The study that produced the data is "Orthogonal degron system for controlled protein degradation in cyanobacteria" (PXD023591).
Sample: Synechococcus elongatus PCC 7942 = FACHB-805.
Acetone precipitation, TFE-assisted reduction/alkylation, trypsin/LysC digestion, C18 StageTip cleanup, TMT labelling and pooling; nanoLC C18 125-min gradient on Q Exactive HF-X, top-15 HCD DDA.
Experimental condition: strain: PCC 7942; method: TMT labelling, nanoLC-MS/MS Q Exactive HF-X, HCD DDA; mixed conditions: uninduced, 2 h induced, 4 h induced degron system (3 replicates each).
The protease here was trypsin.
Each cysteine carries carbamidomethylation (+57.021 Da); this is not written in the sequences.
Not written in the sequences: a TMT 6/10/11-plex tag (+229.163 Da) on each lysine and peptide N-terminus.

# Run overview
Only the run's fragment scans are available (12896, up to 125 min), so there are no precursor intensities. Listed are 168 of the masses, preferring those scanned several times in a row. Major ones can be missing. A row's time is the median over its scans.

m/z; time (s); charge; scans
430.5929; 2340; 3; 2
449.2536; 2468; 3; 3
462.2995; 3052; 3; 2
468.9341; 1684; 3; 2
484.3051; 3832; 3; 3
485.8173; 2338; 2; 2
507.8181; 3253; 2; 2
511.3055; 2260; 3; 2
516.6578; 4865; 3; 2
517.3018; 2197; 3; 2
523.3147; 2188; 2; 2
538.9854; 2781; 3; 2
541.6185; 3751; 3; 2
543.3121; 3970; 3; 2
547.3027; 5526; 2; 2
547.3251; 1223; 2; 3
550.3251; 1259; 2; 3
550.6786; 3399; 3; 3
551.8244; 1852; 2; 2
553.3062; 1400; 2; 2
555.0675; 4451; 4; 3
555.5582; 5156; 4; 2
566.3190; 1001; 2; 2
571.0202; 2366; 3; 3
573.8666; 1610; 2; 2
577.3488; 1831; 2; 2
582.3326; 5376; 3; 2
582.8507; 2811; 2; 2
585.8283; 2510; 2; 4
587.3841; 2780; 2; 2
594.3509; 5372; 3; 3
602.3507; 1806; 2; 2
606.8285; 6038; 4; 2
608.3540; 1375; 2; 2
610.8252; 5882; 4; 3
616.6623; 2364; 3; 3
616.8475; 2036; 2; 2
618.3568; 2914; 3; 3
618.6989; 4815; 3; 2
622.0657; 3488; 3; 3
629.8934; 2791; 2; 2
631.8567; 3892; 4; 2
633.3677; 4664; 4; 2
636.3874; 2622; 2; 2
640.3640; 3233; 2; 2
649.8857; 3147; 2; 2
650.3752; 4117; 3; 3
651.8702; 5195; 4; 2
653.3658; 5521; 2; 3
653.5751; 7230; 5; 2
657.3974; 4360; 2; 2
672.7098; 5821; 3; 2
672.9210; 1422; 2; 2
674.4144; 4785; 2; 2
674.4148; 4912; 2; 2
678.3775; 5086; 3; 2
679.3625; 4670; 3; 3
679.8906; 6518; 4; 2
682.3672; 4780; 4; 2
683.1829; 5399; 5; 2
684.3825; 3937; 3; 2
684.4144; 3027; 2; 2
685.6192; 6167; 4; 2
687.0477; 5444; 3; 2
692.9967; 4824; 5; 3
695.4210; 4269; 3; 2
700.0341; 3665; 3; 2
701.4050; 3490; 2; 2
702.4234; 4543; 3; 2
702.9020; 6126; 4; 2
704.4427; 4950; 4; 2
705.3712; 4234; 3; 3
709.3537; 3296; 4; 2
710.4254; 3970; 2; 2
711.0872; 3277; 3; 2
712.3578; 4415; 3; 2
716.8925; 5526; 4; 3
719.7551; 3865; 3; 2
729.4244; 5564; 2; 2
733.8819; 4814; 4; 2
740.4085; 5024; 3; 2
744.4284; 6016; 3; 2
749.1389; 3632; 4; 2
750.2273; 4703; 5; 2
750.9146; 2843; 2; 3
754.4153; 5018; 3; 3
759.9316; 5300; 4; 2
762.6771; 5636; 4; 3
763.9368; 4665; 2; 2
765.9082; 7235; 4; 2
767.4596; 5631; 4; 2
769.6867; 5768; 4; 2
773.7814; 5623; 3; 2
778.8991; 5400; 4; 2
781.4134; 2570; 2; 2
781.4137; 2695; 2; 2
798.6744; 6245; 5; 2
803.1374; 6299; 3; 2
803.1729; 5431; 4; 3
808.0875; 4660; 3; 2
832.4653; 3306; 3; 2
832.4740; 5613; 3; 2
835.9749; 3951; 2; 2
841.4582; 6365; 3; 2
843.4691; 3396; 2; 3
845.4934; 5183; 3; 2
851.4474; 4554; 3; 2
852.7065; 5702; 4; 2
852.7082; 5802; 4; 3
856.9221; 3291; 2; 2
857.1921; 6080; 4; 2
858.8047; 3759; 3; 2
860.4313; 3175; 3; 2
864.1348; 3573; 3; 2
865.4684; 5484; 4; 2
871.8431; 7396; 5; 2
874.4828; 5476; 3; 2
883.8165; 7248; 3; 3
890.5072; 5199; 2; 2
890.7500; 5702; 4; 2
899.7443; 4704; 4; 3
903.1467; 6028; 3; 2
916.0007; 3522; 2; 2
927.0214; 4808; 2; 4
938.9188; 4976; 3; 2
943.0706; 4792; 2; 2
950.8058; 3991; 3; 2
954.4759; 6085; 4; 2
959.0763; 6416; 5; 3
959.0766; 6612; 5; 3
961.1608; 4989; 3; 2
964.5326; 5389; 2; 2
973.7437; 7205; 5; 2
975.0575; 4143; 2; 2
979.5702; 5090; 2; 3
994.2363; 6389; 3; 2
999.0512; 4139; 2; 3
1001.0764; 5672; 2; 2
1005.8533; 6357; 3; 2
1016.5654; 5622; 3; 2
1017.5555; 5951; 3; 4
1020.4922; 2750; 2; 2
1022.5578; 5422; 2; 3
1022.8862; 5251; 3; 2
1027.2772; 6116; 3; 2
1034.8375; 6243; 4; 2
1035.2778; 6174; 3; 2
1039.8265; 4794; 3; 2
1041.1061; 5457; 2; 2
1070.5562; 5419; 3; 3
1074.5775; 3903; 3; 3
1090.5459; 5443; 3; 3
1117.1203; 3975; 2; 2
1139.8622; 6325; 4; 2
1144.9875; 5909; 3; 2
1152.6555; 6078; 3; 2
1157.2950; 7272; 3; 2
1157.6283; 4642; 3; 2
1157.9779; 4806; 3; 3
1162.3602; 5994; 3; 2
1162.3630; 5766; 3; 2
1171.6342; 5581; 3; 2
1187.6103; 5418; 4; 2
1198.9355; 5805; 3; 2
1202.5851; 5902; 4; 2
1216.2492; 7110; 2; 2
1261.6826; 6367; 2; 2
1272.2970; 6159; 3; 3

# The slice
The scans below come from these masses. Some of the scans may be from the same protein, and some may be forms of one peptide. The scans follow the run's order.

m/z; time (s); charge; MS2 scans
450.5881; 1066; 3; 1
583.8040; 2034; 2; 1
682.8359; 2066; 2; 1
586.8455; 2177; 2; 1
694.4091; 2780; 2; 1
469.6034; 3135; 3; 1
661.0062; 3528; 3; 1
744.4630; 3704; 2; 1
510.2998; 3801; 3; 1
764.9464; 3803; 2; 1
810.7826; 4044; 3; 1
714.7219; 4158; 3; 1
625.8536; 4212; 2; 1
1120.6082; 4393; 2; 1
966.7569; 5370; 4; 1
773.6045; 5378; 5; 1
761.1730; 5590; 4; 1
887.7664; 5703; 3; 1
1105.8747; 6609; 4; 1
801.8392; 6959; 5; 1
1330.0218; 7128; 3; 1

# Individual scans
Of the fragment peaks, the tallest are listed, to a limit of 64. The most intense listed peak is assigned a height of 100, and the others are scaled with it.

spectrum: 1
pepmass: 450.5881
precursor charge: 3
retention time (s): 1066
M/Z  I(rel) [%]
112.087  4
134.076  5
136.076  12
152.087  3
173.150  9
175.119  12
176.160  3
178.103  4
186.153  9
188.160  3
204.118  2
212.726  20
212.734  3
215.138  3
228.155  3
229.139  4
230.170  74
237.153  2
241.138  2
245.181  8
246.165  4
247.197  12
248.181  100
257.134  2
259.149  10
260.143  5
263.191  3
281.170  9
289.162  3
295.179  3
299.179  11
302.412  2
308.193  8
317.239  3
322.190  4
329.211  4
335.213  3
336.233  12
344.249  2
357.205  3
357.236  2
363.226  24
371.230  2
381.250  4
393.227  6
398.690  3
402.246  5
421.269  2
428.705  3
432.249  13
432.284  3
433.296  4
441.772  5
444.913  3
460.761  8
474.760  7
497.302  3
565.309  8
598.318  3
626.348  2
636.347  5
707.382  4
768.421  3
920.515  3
Peak assignments:
- 112.087: imm(R-NH3)
- 136.076: imm(Y)
- 175.119: y1
- 230.170: intact tag
- 289.162: y2
- 322.190: b3^2
- 393.227: b5^2
- 402.246: y3
- 444.913: parent-NH3^3
- 474.760: b6^2
- 497.302: b2-NH3
- 565.309: y4
- 626.348: b3-NH3
- 636.347: y5
- 707.382: y6
- 768.421: b5-NH3
Peptide call: RQEAAYLNR
Conf.: 0.90
From: Protein splicing (Intein) site (Synpcc7942_1609, Q31MT0)

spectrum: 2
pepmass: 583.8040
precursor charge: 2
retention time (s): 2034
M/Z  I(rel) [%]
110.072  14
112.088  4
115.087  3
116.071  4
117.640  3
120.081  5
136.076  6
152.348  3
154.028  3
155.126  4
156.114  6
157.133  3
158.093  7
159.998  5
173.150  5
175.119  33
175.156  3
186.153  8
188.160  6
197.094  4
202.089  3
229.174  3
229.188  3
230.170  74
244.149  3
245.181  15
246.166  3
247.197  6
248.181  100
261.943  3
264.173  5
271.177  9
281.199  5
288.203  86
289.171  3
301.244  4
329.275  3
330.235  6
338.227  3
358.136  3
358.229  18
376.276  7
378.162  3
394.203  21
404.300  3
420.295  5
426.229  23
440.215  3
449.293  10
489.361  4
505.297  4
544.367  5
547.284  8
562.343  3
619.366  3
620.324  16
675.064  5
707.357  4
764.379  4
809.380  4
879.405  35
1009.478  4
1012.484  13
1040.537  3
Peak assignments:
- 112.088: imm(R-NH3)
- 120.081: imm(F)
- 158.093: y1-NH3
- 175.119: y1
- 230.170: intact tag
- 271.177: y2-NH3
- 288.203: y2
- 330.235: a1
- 358.229: b1
- 505.297: b2
- 547.284: y5
- 620.324: b3
- 707.357: b4
- 764.379: b5
- 809.380: y7
- 879.405: b6
Peptide call: QFDSGDLR
Conf.: 0.99
From: Protein splicing (Intein) site (Synpcc7942_1609, Q31MT0)

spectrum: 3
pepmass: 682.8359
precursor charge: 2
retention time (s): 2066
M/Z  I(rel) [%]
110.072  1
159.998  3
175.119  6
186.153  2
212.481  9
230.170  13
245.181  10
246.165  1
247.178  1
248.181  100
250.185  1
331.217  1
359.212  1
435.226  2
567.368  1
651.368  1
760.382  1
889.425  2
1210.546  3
Peak assignments:
- 175.119: y1
- 230.170: intact tag
- 331.217: a1
- 359.212: b1
- 760.382: b4
- 889.425: b5
Peptide call: ESWQEVSDR
Conf.: 0.90
From: Protein splicing (Intein) site (Synpcc7942_1609, Q31MT0)

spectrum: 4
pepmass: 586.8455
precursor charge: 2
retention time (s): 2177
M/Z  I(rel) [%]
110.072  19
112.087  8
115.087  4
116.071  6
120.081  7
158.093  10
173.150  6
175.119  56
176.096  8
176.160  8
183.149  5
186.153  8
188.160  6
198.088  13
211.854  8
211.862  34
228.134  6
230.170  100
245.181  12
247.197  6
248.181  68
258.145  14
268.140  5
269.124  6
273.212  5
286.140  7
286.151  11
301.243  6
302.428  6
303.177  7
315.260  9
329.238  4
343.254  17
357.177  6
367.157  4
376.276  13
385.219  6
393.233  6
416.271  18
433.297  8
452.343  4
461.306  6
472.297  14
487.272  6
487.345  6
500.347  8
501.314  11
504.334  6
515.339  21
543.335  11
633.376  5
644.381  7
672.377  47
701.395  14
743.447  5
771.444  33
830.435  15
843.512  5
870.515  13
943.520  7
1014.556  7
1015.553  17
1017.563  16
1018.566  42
Peak assignments:
- 112.087: imm(R-NH3)
- 158.093: y1-NH3
- 175.119: y1
- 230.170: intact tag
- 286.151: y2-NH3
- 303.177: y2
- 315.260: a1
- 343.254: b1
- 385.219: y3-NH3
- 472.297: b2
- 501.314: y4
- 515.339: a3
- 543.335: b3
- 644.381: a4
- 672.377: b4
- 701.395: y6
- 743.447: a5
- 771.444: b5
- 830.435: y7
- 870.515: b6
Peptide call: LEAEVVQR
Conf.: 0.99
From: Protein splicing (Intein) site (Synpcc7942_1609, Q31MT0)

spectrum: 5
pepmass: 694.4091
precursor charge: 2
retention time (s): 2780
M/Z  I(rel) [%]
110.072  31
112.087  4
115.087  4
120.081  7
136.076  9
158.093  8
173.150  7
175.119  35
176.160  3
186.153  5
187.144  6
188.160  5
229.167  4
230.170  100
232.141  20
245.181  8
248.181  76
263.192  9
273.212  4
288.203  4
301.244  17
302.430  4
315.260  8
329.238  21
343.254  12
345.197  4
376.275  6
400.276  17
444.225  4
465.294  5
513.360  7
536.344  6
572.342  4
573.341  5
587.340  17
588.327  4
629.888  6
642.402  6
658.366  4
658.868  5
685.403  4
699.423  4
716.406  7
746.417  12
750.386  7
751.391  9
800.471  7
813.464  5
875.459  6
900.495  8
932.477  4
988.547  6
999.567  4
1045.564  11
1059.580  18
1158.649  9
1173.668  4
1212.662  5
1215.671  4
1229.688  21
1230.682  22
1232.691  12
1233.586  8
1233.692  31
Peak assignments:
- 112.087: imm(R-NH3)
- 158.093: y1-NH3
- 175.119: y1
- 230.170: intact tag
- 288.203: y2
- 301.244: a1
- 329.238: b1
- 345.197: y6^2
- 400.276: b2
- 513.360: b3
- 642.402: b4
- 685.403: parent-H2O^2
- 699.423: b5
- 746.417: y7
- 813.464: b6
- 875.459: y8
- 900.495: b7
- 988.547: y9
- 999.567: b8
- 1059.580: y10
Peptide call: VAIEGNSVTIR
Conf.: 0.99
From: Protein splicing (Intein) site (Synpcc7942_1609, Q31MT0)

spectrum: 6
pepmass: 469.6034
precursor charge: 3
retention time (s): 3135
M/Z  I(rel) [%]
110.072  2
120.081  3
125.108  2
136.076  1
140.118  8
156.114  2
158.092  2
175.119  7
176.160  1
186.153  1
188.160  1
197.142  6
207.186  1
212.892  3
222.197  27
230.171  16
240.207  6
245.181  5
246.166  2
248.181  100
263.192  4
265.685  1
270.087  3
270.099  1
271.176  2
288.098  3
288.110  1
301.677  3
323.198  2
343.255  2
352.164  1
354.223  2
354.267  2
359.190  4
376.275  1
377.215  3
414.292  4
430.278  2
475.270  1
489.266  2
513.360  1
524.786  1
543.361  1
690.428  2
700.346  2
Peak assignments:
- 120.081: imm(F)
- 158.092: y1-NH3
- 175.119: y1
- 230.171: intact tag
- 271.176: y2-NH3
- 301.677: b3^2
- 359.190: b4^2
- 430.278: y4
- 489.266: b6^2
- 524.786: b7^2
- 543.361: y5
- 690.428: y6
- 700.346: b4-NH3
Peptide call: RTDDFLAALR
Conf.: 0.90
From: Protein splicing (Intein) site (Synpcc7942_1609, Q31MT0)

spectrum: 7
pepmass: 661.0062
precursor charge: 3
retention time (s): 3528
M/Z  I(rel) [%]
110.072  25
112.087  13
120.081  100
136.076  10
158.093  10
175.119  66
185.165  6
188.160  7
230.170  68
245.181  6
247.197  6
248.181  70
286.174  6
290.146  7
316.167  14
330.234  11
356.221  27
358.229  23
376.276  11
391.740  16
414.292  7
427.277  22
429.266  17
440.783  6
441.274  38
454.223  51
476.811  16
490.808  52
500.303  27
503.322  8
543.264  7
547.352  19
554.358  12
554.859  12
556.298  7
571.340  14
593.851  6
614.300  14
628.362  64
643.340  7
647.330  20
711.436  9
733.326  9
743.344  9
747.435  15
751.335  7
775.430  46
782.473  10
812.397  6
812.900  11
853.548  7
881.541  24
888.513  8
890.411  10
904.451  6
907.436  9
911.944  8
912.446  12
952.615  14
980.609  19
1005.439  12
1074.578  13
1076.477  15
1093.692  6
Peak assignments:
- 112.087: imm(R-NH3)
- 120.081: imm(F)
- 158.093: y1-NH3
- 175.119: y1
- 230.170: intact tag
- 290.146: y2
- 316.167: y5^2
- 330.234: a1
- 358.229: b1
- 429.266: b2
- 454.223: y7^2
- 500.303: b3
- 543.264: y4-NH3
- 571.340: b4
- 614.300: y5-NH3
- 628.362: b5
- 743.344: y6-NH3
- 747.435: a6
- 775.430: b6
- 812.397: y15^2
- 812.900: y15^2+i
- 888.513: b7
- 890.411: y7-NH3
- 907.436: y7
- 1005.439: y8-NH3
- 1074.578: b9
- 1076.477: y9-NH3
Peptide call: QAAAGFLADFEANRDR
Conf.: 0.99
From: Methyltransferase type 11 domain-containing protein (Synpcc7942_2033, Q31LK6)

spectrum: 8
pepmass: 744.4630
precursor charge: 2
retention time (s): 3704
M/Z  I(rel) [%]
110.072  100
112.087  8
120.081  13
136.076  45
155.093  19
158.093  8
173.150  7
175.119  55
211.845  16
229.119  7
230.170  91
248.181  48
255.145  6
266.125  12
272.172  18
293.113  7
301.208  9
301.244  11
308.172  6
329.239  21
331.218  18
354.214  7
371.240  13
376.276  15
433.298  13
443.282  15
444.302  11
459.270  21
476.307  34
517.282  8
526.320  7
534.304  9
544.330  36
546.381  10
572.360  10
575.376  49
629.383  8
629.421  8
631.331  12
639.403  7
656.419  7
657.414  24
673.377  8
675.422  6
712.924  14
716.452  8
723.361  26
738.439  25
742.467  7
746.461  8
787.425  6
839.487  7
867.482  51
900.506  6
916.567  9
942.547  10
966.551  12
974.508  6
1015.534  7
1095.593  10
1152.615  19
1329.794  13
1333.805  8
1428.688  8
Peak assignments:
- 230.170: intact tag
- 331.218: b1
- 376.276: y1
- 433.298: y2
- 444.302: b2
- 546.381: y3
- 572.360: b3
- 629.383: b4
- 657.414: y4-H2O
- 675.422: y4
- 742.467: b5
- 746.461: y5
- 916.567: y7
- 942.547: b7
Peptide call: TIQGLAELGK
Conf.: 0.90
From: Protein splicing (Intein) site (Synpcc7942_1609, Q31MT0)

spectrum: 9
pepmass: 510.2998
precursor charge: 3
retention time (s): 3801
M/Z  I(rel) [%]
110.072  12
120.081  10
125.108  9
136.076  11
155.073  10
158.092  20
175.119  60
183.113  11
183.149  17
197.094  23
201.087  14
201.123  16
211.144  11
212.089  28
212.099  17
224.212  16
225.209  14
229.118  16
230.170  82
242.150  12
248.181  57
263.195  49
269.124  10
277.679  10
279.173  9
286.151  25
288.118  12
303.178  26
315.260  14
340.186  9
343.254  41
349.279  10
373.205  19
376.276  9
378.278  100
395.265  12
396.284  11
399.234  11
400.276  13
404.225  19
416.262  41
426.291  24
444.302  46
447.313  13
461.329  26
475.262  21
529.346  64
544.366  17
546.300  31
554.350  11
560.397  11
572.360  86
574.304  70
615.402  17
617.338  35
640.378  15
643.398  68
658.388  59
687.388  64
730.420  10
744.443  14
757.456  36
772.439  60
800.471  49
Peak assignments:
- 158.092: y1-NH3
- 175.119: y1
- 201.087: internal AE
- 201.123: internal EV-CO
- 229.118: internal EV
- 230.170: intact tag
- 242.150: internal LQ
- 286.151: y2-NH3
- 303.178: y2
- 315.260: a1
- 343.254: b1
- 399.234: y3-NH3
- 416.262: y3
- 426.291: b2-H2O
- 444.302: b2
- 529.346: y4
- 544.366: a3
- 554.350: b3-H2O
- 572.360: b3
- 615.402: a4
- 640.378: y5-H2O
- 643.398: b4
- 658.388: y5
- 744.443: a5
- 757.456: y6
- 772.439: b5
Peptide call: LTQAEVELLQR
Conf.: 0.99
From: Protein splicing (Intein) site (Synpcc7942_1609, Q31MT0)

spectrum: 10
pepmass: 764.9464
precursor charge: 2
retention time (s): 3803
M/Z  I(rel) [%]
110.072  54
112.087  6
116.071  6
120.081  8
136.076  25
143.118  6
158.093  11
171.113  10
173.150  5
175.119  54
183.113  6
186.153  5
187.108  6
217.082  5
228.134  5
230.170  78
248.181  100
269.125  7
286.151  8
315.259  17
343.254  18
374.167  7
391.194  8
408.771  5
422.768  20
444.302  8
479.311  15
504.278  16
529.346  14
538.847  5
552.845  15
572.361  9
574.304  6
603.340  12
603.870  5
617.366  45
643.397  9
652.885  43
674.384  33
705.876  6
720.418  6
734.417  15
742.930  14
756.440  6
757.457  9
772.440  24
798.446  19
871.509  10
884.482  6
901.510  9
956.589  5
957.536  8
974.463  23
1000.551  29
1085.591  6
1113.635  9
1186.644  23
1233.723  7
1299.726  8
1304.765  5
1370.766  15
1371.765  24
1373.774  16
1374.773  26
Same neutral mass as scan 9, at another charge and at about the same time. The peaks in common include that scan's b1, b2, b3, b4, b5, y1, y4 and y6.
Peak assignments:
- 112.087: imm(R-NH3)
- 158.093: y1-NH3
- 175.119: y1
- 230.170: intact tag
- 286.151: y2-NH3
- 315.259: a1
- 343.254: b1
- 444.302: b2
- 529.346: y4
- 572.361: b3
- 643.397: b4
- 756.440: parent-NH3^2
- 757.457: y6
- 772.440: b5
- 871.509: b6
- 957.536: y8
- 1000.551: b7
- 1085.591: y9
- 1113.635: b8
- 1186.644: y10
Peptide call: LTQAEVELLQR
Conf.: 0.99
From: Protein splicing (Intein) site (Synpcc7942_1609, Q31MT0)

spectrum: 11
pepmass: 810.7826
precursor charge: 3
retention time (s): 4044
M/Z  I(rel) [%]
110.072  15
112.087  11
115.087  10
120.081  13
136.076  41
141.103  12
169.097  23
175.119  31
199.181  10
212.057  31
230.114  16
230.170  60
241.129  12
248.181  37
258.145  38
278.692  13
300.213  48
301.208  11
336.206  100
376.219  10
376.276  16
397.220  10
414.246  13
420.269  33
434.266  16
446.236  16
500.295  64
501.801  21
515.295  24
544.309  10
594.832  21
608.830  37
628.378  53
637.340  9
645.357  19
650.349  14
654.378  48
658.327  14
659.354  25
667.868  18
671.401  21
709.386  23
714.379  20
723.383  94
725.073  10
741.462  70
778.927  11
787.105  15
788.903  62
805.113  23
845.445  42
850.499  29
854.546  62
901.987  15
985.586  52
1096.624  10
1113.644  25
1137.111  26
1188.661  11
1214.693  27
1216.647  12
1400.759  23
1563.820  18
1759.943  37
Peak assignments:
- 112.087: imm(R-NH3)
- 136.076: imm(Y)
- 141.103: internal PA-CO
- 169.097: internal PA
- 230.114: internal TQ
- 230.170: intact tag
- 258.145: y3
- 278.692: b3^2
- 301.208: b1
- 336.206: b4^2
- 376.219: b5-NH3^2
- 397.220: y4-NH3
- 414.246: y4
- 434.266: b6^2
- 515.295: y5
- 544.309: b8^2
- 608.830: b9^2
- 628.378: y6
- 650.349: b10-H2O^2
- 654.378: b4-NH3
- 659.354: b10^2
- 671.401: b4
- 714.379: b11-H2O^2
- 723.383: b11^2
- 741.462: y7
- 788.903: b12^2
- 805.113: parent-NH3^3
- 845.445: b13^2
- 850.499: b6-NH3
- 854.546: y8
- 901.987: b14^2
- 985.586: y9
- 1096.624: y10-NH3
- 1113.644: y10
- 1188.661: a9
- 1214.693: y11
- 1216.647: b9
- 1400.759: y13
- 1563.820: y14
- 1759.943: y16
Peptide call: AVRDPVYGETQMLLLTRPAA
Conf.: 0.99
From: Methyltransferase type 11 domain-containing protein (Synpcc7942_2033, Q31LK6)

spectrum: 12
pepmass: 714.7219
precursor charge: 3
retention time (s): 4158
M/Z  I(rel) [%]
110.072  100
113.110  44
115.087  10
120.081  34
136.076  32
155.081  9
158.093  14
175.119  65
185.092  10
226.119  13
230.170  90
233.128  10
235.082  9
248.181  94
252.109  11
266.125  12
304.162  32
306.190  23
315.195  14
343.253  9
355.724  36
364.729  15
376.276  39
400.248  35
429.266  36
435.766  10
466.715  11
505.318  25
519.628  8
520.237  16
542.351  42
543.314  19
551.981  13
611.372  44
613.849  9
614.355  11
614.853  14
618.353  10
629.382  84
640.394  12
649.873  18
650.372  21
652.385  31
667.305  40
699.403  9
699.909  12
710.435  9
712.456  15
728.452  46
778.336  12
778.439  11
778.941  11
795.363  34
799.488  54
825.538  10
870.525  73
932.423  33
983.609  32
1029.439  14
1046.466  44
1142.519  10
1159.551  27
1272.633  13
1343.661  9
Peak assignments:
- 110.072: imm(H)
- 120.081: imm(F)
- 158.093: y1-NH3
- 175.119: y1
- 230.170: intact tag
- 252.109: y4-NH3^2
- 266.125: internal HQ
- 304.162: y2
- 429.266: b3
- 466.715: y7^2
- 520.237: y4
- 542.351: b4
- 611.372: b5-H2O
- 629.382: b5
- 667.305: y5
- 710.435: b6-H2O
- 728.452: b6
- 778.336: y6-NH3
- 795.363: y6
- 799.488: b7
- 870.525: b8
- 932.423: y7
- 983.609: b9
- 1029.439: y8-NH3
- 1046.466: y8
- 1142.519: y9-NH3
- 1159.551: y9
- 1272.633: y10
- 1343.661: y11
Peptide call: AGAISVAALLNHQFSEER
Conf.: 0.99
From: Protein splicing (Intein) site (Synpcc7942_1609, Q31MT0)

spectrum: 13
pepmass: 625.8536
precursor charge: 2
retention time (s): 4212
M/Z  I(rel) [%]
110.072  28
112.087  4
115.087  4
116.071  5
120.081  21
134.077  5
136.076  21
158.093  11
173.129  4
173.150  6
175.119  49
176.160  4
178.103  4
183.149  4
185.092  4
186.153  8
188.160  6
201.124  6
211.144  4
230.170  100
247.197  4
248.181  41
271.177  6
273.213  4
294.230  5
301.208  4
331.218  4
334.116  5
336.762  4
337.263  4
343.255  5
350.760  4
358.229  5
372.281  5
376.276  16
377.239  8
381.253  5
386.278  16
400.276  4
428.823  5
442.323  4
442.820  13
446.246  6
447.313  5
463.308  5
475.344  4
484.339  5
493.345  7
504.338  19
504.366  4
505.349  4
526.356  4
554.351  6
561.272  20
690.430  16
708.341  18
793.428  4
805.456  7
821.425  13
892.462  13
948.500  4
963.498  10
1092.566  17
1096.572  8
Peak assignments:
- 112.087: imm(R-NH3)
- 120.081: imm(F)
- 158.093: y1-NH3
- 175.119: y1
- 230.170: intact tag
- 271.177: y2-NH3
- 331.218: b1
- 446.246: b2
- 561.272: b3
- 690.430: y6
- 708.341: b4
- 793.428: a5
- 805.456: y7
- 821.425: b5
- 892.462: b6
- 963.498: b7
Peptide call: TDDFLAALR
Conf.: 0.99
From: Protein splicing (Intein) site (Synpcc7942_1609, Q31MT0)

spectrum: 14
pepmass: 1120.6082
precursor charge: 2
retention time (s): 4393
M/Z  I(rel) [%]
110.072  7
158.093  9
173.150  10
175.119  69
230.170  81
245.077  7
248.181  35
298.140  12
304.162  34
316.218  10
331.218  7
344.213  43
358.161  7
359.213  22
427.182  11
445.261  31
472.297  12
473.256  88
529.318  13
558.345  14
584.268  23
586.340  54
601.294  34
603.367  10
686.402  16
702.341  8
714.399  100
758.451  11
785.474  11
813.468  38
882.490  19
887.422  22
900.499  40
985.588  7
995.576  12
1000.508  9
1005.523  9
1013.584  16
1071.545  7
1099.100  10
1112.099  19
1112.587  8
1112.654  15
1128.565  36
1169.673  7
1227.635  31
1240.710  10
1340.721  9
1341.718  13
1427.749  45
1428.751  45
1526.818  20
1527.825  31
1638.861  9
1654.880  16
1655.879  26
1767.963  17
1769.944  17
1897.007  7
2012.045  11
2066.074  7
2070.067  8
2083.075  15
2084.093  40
Peak assignments:
- 158.093: y1-NH3
- 175.119: y1
- 230.170: intact tag
- 298.140: internal PAE
- 304.162: y2
- 316.218: a1
- 344.213: b1
- 427.182: internal PAEE
- 445.261: a2
- 473.256: b2
- 558.345: a3
- 584.268: y5-NH3
- 586.340: b3
- 601.294: y5
- 686.402: a4
- 702.341: y6
- 714.399: b4
- 785.474: a5
- 813.468: b5
- 882.490: b6-H2O
- 887.422: y8
- 900.499: b6
- 985.588: a7
- 995.576: b7-H2O
- 1000.508: y9
- 1013.584: b7
- 1071.545: y10
- 1112.099: parent-NH3^2
- 1112.654: b8
- 1128.565: y11
- 1169.673: b9
- 1227.635: y12
- 1240.710: b10
- 1340.721: y13
- 1341.718: y13+i
- 1427.749: y14
- 1428.751: y14+i
- 1526.818: y15
- 1527.825: y15+i
- 1654.880: y16
- 1655.879: y16+i
- 1767.963: y17
- 1897.007: y18
Peptide call: NELQVSIVGALGQTPAEER
Conf.: 0.99
From: Protein splicing (Intein) site (Synpcc7942_1609, Q31MT0)

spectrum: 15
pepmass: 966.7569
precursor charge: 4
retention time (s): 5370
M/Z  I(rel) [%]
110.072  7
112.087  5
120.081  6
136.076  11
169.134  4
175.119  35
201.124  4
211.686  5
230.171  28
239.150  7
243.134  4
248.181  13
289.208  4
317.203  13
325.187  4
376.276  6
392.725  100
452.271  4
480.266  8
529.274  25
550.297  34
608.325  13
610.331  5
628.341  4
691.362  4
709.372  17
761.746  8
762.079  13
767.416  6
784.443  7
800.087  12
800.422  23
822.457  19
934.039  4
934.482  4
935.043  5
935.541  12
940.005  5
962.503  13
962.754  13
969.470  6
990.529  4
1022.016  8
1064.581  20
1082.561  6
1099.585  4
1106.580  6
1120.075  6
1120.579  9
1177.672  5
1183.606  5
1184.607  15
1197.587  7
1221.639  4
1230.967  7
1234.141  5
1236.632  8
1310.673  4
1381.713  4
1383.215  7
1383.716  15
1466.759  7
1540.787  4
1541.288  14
Peak assignments:
- 112.087: imm(R-NH3)
- 120.081: imm(F)
- 136.076: imm(Y)
- 175.119: y1
- 201.124: internal LS
- 230.171: intact tag
- 243.134: internal LE
- 289.208: a1
- 317.203: b1
- 325.187: internal PVQ
- 392.725: y7^2
- 452.271: a2
- 480.266: b2
- 529.274: y5
- 550.297: y10^2
- 608.325: b3
- 691.362: b4-H2O
- 709.372: b4
- 761.746: y21^3
- 762.079: y21^3+i
- 767.416: y7-NH3
- 784.443: y7
- 800.087: y22^3
- 800.422: y22^3+i
- 822.457: b5
- 935.541: b6
- 940.005: y18^2
- 962.503: parent-NH3^4
- 962.754: parent-NH3^4+i
- 969.470: y9-NH3
- 990.529: y19^2
- 1022.016: b16^2
- 1064.581: b7
- 1082.561: y10-NH3
- 1099.585: y10
- 1120.075: b18^2
- 1120.579: b18^2+i
- 1177.672: b8
- 1197.587: y11-NH3
- 1310.673: y12-NH3
- 1381.713: y13-NH3
- 1383.215: b23^2
- 1383.716: b23^2+i
- 1466.759: b11
- 1540.787: b26^2
- 1541.288: b26^2+i
Peptide call: SYQTLLELSSDDRFTGPVQVAIDLSDVRPAGER
Conf.: 0.99
From: Protein splicing (Intein) site (Synpcc7942_1609, Q31MT0)

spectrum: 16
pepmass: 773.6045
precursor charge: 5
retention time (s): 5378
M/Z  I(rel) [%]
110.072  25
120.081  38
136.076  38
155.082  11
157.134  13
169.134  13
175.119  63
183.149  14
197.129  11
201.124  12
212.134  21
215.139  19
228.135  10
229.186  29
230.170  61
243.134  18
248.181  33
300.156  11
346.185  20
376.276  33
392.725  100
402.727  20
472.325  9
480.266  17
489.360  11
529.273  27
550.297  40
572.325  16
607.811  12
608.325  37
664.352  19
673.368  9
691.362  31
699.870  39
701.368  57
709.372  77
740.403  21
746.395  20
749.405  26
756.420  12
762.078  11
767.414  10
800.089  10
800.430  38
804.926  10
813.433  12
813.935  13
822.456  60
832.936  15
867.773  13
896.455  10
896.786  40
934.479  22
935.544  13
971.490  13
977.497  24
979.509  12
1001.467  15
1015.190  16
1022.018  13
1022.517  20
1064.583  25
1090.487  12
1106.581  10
The same neutral mass as scan 15, in a different charge state and at about the same time. The peaks in common include that scan's b6, b7, b16^2, y1, y5, y7^2, y10^2 and y22^3.
Peak assignments:
- 120.081: imm(F)
- 136.076: imm(Y)
- 155.082: internal GP
- 169.134: internal PV-CO
- 175.119: y1
- 197.129: internal PV
- 201.124: internal LS
- 215.139: internal TL
- 228.135: internal VQ
- 230.170: intact tag
- 243.134: internal LE
- 300.156: internal AID
- 392.725: y7^2
- 480.266: b2
- 529.273: y5
- 550.297: y10^2
- 607.811: y11^2
- 608.325: b3
- 664.352: y12^2
- 691.362: b4-H2O
- 699.870: y13^2
- 709.372: b4
- 740.403: y14-H2O^2
- 749.405: y14^2
- 767.414: y7-NH3
- 800.089: y22^3
- 804.926: y15-NH3^2
- 813.433: y15^2
- 813.935: y15^2+i
- 822.456: b5
- 896.455: y25^3
- 935.544: b6
- 1022.018: b16^2
- 1022.517: b16^2+i
- 1064.583: b7
Peptide call: SYQTLLELSSDDRFTGPVQVAIDLSDVRPAGER
Conf.: 0.99
From: Protein splicing (Intein) site (Synpcc7942_1609, Q31MT0)

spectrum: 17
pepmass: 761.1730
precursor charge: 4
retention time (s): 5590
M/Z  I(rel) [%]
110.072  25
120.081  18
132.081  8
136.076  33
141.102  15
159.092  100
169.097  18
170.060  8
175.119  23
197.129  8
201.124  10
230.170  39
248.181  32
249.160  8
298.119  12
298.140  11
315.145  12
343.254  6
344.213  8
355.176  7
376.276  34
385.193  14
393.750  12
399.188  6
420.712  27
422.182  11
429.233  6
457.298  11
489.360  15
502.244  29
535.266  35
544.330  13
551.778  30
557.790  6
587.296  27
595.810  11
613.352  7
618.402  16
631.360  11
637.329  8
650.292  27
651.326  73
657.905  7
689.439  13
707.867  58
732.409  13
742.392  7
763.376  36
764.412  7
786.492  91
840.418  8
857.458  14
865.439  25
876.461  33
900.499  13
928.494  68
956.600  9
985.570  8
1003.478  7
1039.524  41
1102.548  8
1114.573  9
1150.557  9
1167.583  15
Peak assignments:
- 110.072: imm(H)
- 136.076: imm(Y)
- 141.102: internal PA-CO
- 169.097: internal PA
- 201.124: internal LS
- 230.170: intact tag
- 298.140: internal PAE
- 376.276: y1
- 385.193: b7^2
- 393.750: y5^2
- 420.712: b8^2
- 429.233: internal LLSD
- 489.360: y2
- 502.244: b9^2
- 551.778: b10^2
- 587.296: b11^2
- 618.402: y3
- 651.326: b12^2
- 689.439: y4
- 707.867: b13^2
- 764.412: b14^2
- 786.492: y5
- 840.418: b8
- 865.439: b16^2
- 956.600: y7
- 1003.478: b9
- 1102.548: b10
Peptide call: GSGGGSHAYVAQLLSDLTAAGIPAELK
Conf.: 0.99
From: Methyltransferase type 11 domain-containing protein (Synpcc7942_2033, Q31LK6)
Looks chimeric with: NLSSEPAWQYLLDICSR (3+), giving y1 175.119, y3 422.182, b2 457.298, y4 535.266, b3 544.330, b4 631.360, y5 650.292, y6 763.376, b6 857.458, y7 876.461, b7 928.494, y8 1039.524, b8 1114.573, y9 1167.583

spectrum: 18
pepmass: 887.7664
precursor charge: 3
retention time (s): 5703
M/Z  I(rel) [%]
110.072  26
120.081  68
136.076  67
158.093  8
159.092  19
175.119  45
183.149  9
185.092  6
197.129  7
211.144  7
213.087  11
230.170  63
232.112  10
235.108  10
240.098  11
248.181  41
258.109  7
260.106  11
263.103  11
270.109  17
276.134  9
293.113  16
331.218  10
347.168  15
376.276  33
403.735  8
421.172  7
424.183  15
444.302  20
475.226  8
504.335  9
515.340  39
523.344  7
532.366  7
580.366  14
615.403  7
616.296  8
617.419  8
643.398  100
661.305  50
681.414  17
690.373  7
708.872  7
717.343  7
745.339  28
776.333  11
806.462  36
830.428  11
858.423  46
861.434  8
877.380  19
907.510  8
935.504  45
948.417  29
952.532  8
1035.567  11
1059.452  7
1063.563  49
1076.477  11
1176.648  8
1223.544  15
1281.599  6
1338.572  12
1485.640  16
Peak assignments:
- 120.081: imm(F)
- 136.076: imm(Y)
- 158.093: y1-NH3
- 159.092: imm(W)
- 175.119: y1
- 230.170: intact tag
- 235.108: internal FD-CO
- 240.098: internal EQ-H2O
- 258.109: internal EQ
- 263.103: internal FD
- 276.134: internal FQ
- 293.113: internal YE
- 331.218: b1
- 347.168: y3
- 421.172: internal QYE
- 444.302: b2
- 475.226: y4
- 515.340: b3
- 615.403: a4
- 643.398: b4
- 661.305: y5
- 776.333: y6
- 806.462: b5
- 877.380: y7
- 907.510: a6
- 935.504: b6
- 948.417: y8
- 1035.567: a7
- 1059.452: y9-NH3
- 1063.563: b7
- 1076.477: y9
- 1176.648: b8
- 1223.544: y10
- 1338.572: y11
- 1485.640: y12
Peptide call: TLAQYEQIFDFQATDWQGDR
Conf.: 0.99
From: Methyltransferase type 11 domain-containing protein (Synpcc7942_2033, Q31LK6)

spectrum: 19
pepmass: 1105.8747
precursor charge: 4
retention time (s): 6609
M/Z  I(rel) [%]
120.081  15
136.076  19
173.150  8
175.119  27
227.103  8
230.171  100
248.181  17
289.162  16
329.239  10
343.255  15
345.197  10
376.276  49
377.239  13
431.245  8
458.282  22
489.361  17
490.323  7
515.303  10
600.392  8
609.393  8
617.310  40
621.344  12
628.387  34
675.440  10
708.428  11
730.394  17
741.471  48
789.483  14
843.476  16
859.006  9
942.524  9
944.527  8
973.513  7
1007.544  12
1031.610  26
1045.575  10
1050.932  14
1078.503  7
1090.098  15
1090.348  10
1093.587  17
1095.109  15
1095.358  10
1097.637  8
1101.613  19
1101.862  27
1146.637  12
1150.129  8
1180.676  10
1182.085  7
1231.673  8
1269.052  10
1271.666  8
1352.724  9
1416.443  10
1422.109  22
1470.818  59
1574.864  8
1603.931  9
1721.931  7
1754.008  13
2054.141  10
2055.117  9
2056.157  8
Peak assignments:
- 120.081: imm(F)
- 136.076: imm(Y)
- 230.171: intact tag
- 376.276: y1
- 431.245: b2
- 489.361: y2
- 609.393: y6^2
- 617.310: b4
- 675.440: y3
- 730.394: b5
- 789.483: y4
- 843.476: b6
- 859.006: y11^2
- 944.527: b7
- 1045.575: b8
- 1093.587: b17^2
- 1101.613: parent-NH3^4
- 1101.862: parent-NH3^4+i
- 1150.129: b18^2
- 1271.666: b10
- 1352.724: b21^2
- 1603.931: y10
Peptide call: SNADLLTTPELRQEFIQIYLELGAEEAKNWLK
Conf.: 0.90
From: Protein splicing (Intein) site (Synpcc7942_1609, Q31MT0)

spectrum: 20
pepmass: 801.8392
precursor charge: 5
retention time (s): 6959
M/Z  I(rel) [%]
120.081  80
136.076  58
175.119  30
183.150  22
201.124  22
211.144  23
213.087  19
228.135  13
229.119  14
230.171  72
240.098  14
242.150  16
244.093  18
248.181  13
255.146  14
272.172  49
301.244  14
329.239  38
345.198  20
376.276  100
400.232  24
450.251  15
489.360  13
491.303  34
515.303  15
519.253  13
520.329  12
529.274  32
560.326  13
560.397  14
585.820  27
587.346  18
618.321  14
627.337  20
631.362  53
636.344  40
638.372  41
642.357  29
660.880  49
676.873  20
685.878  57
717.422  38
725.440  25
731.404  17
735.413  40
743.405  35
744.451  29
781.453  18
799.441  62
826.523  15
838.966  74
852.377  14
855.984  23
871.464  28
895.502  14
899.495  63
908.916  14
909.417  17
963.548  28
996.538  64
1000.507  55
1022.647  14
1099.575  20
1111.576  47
Peak assignments:
- 120.081: imm(F)
- 175.119: y1
- 230.171: intact tag
- 244.093: internal GDA
- 450.251: y9^2
- 519.253: y5
- 585.820: b8^2
- 618.321: y6
- 636.344: b9^2
- 676.873: b10-H2O^2
- 685.878: b10^2
- 731.404: y7
- 735.413: b11^2
- 799.441: b12^2
- 855.984: b13^2
- 899.495: y9
- 1111.576: y11
Peptide call: QRIEADIDTVVQLFPIISAQLGDAAPDPALVEGSAR
Conf.: 0.90
From: Methyltransferase type 11 domain-containing protein (Synpcc7942_2033, Q31LK6)

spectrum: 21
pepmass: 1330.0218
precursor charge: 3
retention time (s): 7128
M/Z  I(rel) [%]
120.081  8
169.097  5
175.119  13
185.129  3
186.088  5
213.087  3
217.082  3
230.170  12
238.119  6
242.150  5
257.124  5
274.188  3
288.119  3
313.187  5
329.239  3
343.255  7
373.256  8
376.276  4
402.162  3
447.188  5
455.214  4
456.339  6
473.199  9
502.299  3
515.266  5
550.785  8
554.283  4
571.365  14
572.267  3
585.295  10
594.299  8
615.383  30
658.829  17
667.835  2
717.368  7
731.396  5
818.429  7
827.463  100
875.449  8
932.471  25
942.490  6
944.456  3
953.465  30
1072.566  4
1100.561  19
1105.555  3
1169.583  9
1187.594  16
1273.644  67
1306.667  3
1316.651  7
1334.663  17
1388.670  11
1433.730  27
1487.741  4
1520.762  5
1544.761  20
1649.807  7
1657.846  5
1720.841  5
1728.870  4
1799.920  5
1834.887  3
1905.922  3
Peak assignments:
- 120.081: imm(F)
- 169.097: internal PA
- 175.119: y1
- 185.129: internal AL
- 186.088: internal AN
- 213.087: internal DP
- 217.082: internal SE
- 230.170: intact tag
- 242.150: internal ALG
- 257.124: internal ANA
- 274.188: y2
- 288.119: internal SEA
- 313.187: internal GIAA
- 343.255: b1
- 373.256: y3
- 402.162: internal SEAN
- 447.188: internal DPAY
- 455.214: internal PDLE
- 456.339: b2
- 502.299: y4
- 554.283: internal PDLEV
- 571.365: b3
- 615.383: y5
- 731.396: b4
- 818.429: b5
- 827.463: y7
- 875.449: b6
- 932.471: b7
- 942.490: y8
- 1072.566: a9
- 1100.561: b9
- 1105.555: y9
- 1169.583: b10-H2O
- 1187.594: b10
- 1273.644: y11
- 1306.667: a11
- 1316.651: b11-H2O
- 1334.663: b11
- 1388.670: y12
- 1433.730: b12
- 1487.741: y13
- 1520.762: b13
- 1544.761: y14
- 1649.807: b14
- 1657.846: y15
- 1720.841: b15
- 1728.870: y16
- 1799.920: y17
- 1834.887: b16
- 1905.922: b17
Peptide call: ILDCSGGPASFVSEANALGIAAIGVDPAYDPDLEVVR
Conf.: 0.99
From: Methyltransferase type 11 domain-containing protein (Synpcc7942_2033, Q31LK6)

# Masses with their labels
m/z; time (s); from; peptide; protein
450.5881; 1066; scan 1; RQEAAYLNR; Protein splicing (Intein) site (Q31MT0)
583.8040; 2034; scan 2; QFDSGDLR; Protein splicing (Intein) site (Q31MT0)
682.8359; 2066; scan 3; ESWQEVSDR; Protein splicing (Intein) site (Q31MT0)
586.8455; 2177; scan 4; LEAEVVQR; Protein splicing (Intein) site (Q31MT0)
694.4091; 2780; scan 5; VAIEGNSVTIR; Protein splicing (Intein) site (Q31MT0)
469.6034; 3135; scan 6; RTDDFLAALR; Protein splicing (Intein) site (Q31MT0)
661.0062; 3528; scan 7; QAAAGFLADFEANRDR; Methyltransferase type 11 domain-containing protein (Q31LK6)
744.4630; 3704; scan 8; TIQGLAELGK; Protein splicing (Intein) site (Q31MT0)
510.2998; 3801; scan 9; LTQAEVELLQR; Protein splicing (Intein) site (Q31MT0)
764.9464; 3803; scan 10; LTQAEVELLQR; Protein splicing (Intein) site (Q31MT0)
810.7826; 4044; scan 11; AVRDPVYGETQMLLLTRPAA; Methyltransferase type 11 domain-containing protein (Q31LK6)
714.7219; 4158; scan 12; AGAISVAALLNHQFSEER; Protein splicing (Intein) site (Q31MT0)
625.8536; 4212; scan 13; TDDFLAALR; Protein splicing (Intein) site (Q31MT0)
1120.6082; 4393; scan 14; NELQVSIVGALGQTPAEER; Protein splicing (Intein) site (Q31MT0)
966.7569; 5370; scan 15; SYQTLLELSSDDRFTGPVQVAIDLSDVRPAGER; Protein splicing (Intein) site (Q31MT0)
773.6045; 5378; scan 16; SYQTLLELSSDDRFTGPVQVAIDLSDVRPAGER; Protein splicing (Intein) site (Q31MT0)
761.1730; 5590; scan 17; GSGGGSHAYVAQLLSDLTAAGIPAELK; Methyltransferase type 11 domain-containing protein (Q31LK6)
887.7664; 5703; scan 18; TLAQYEQIFDFQATDWQGDR; Methyltransferase type 11 domain-containing protein (Q31LK6)
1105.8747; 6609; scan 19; SNADLLTTPELRQEFIQIYLELGAEEAKNWLK; Protein splicing (Intein) site (Q31MT0)
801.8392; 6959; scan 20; QRIEADIDTVVQLFPIISAQLGDAAPDPALVEGSAR; Methyltransferase type 11 domain-containing protein (Q31LK6)
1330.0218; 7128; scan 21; ILDCSGGPASFVSEANALGIAAIGVDPAYDPDLEVVR; Methyltransferase type 11 domain-containing protein (Q31LK6)

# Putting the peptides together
- Scans 1, 2, 3, 4, 5, 6, 8, 9, 10, 12, 13, 14, 15, 16 and 19: 13 peptides of Protein splicing (Intein) site (Synpcc7942_1609, Q31MT0). These scans cover residues 38-67, 142-160, 166-176, 187-219, 280-287, 356-387, 814-831, 880-888, 1091-1098 and 1100-1109 of its 1137 residues.
- Scans 7, 11, 17, 18, 20 and 21: 6 peptides of Methyltransferase type 11 domain-containing protein (Synpcc7942_2033, Q31LK6). These scans cover residues 15-123 and 184-230 of its 230 residues.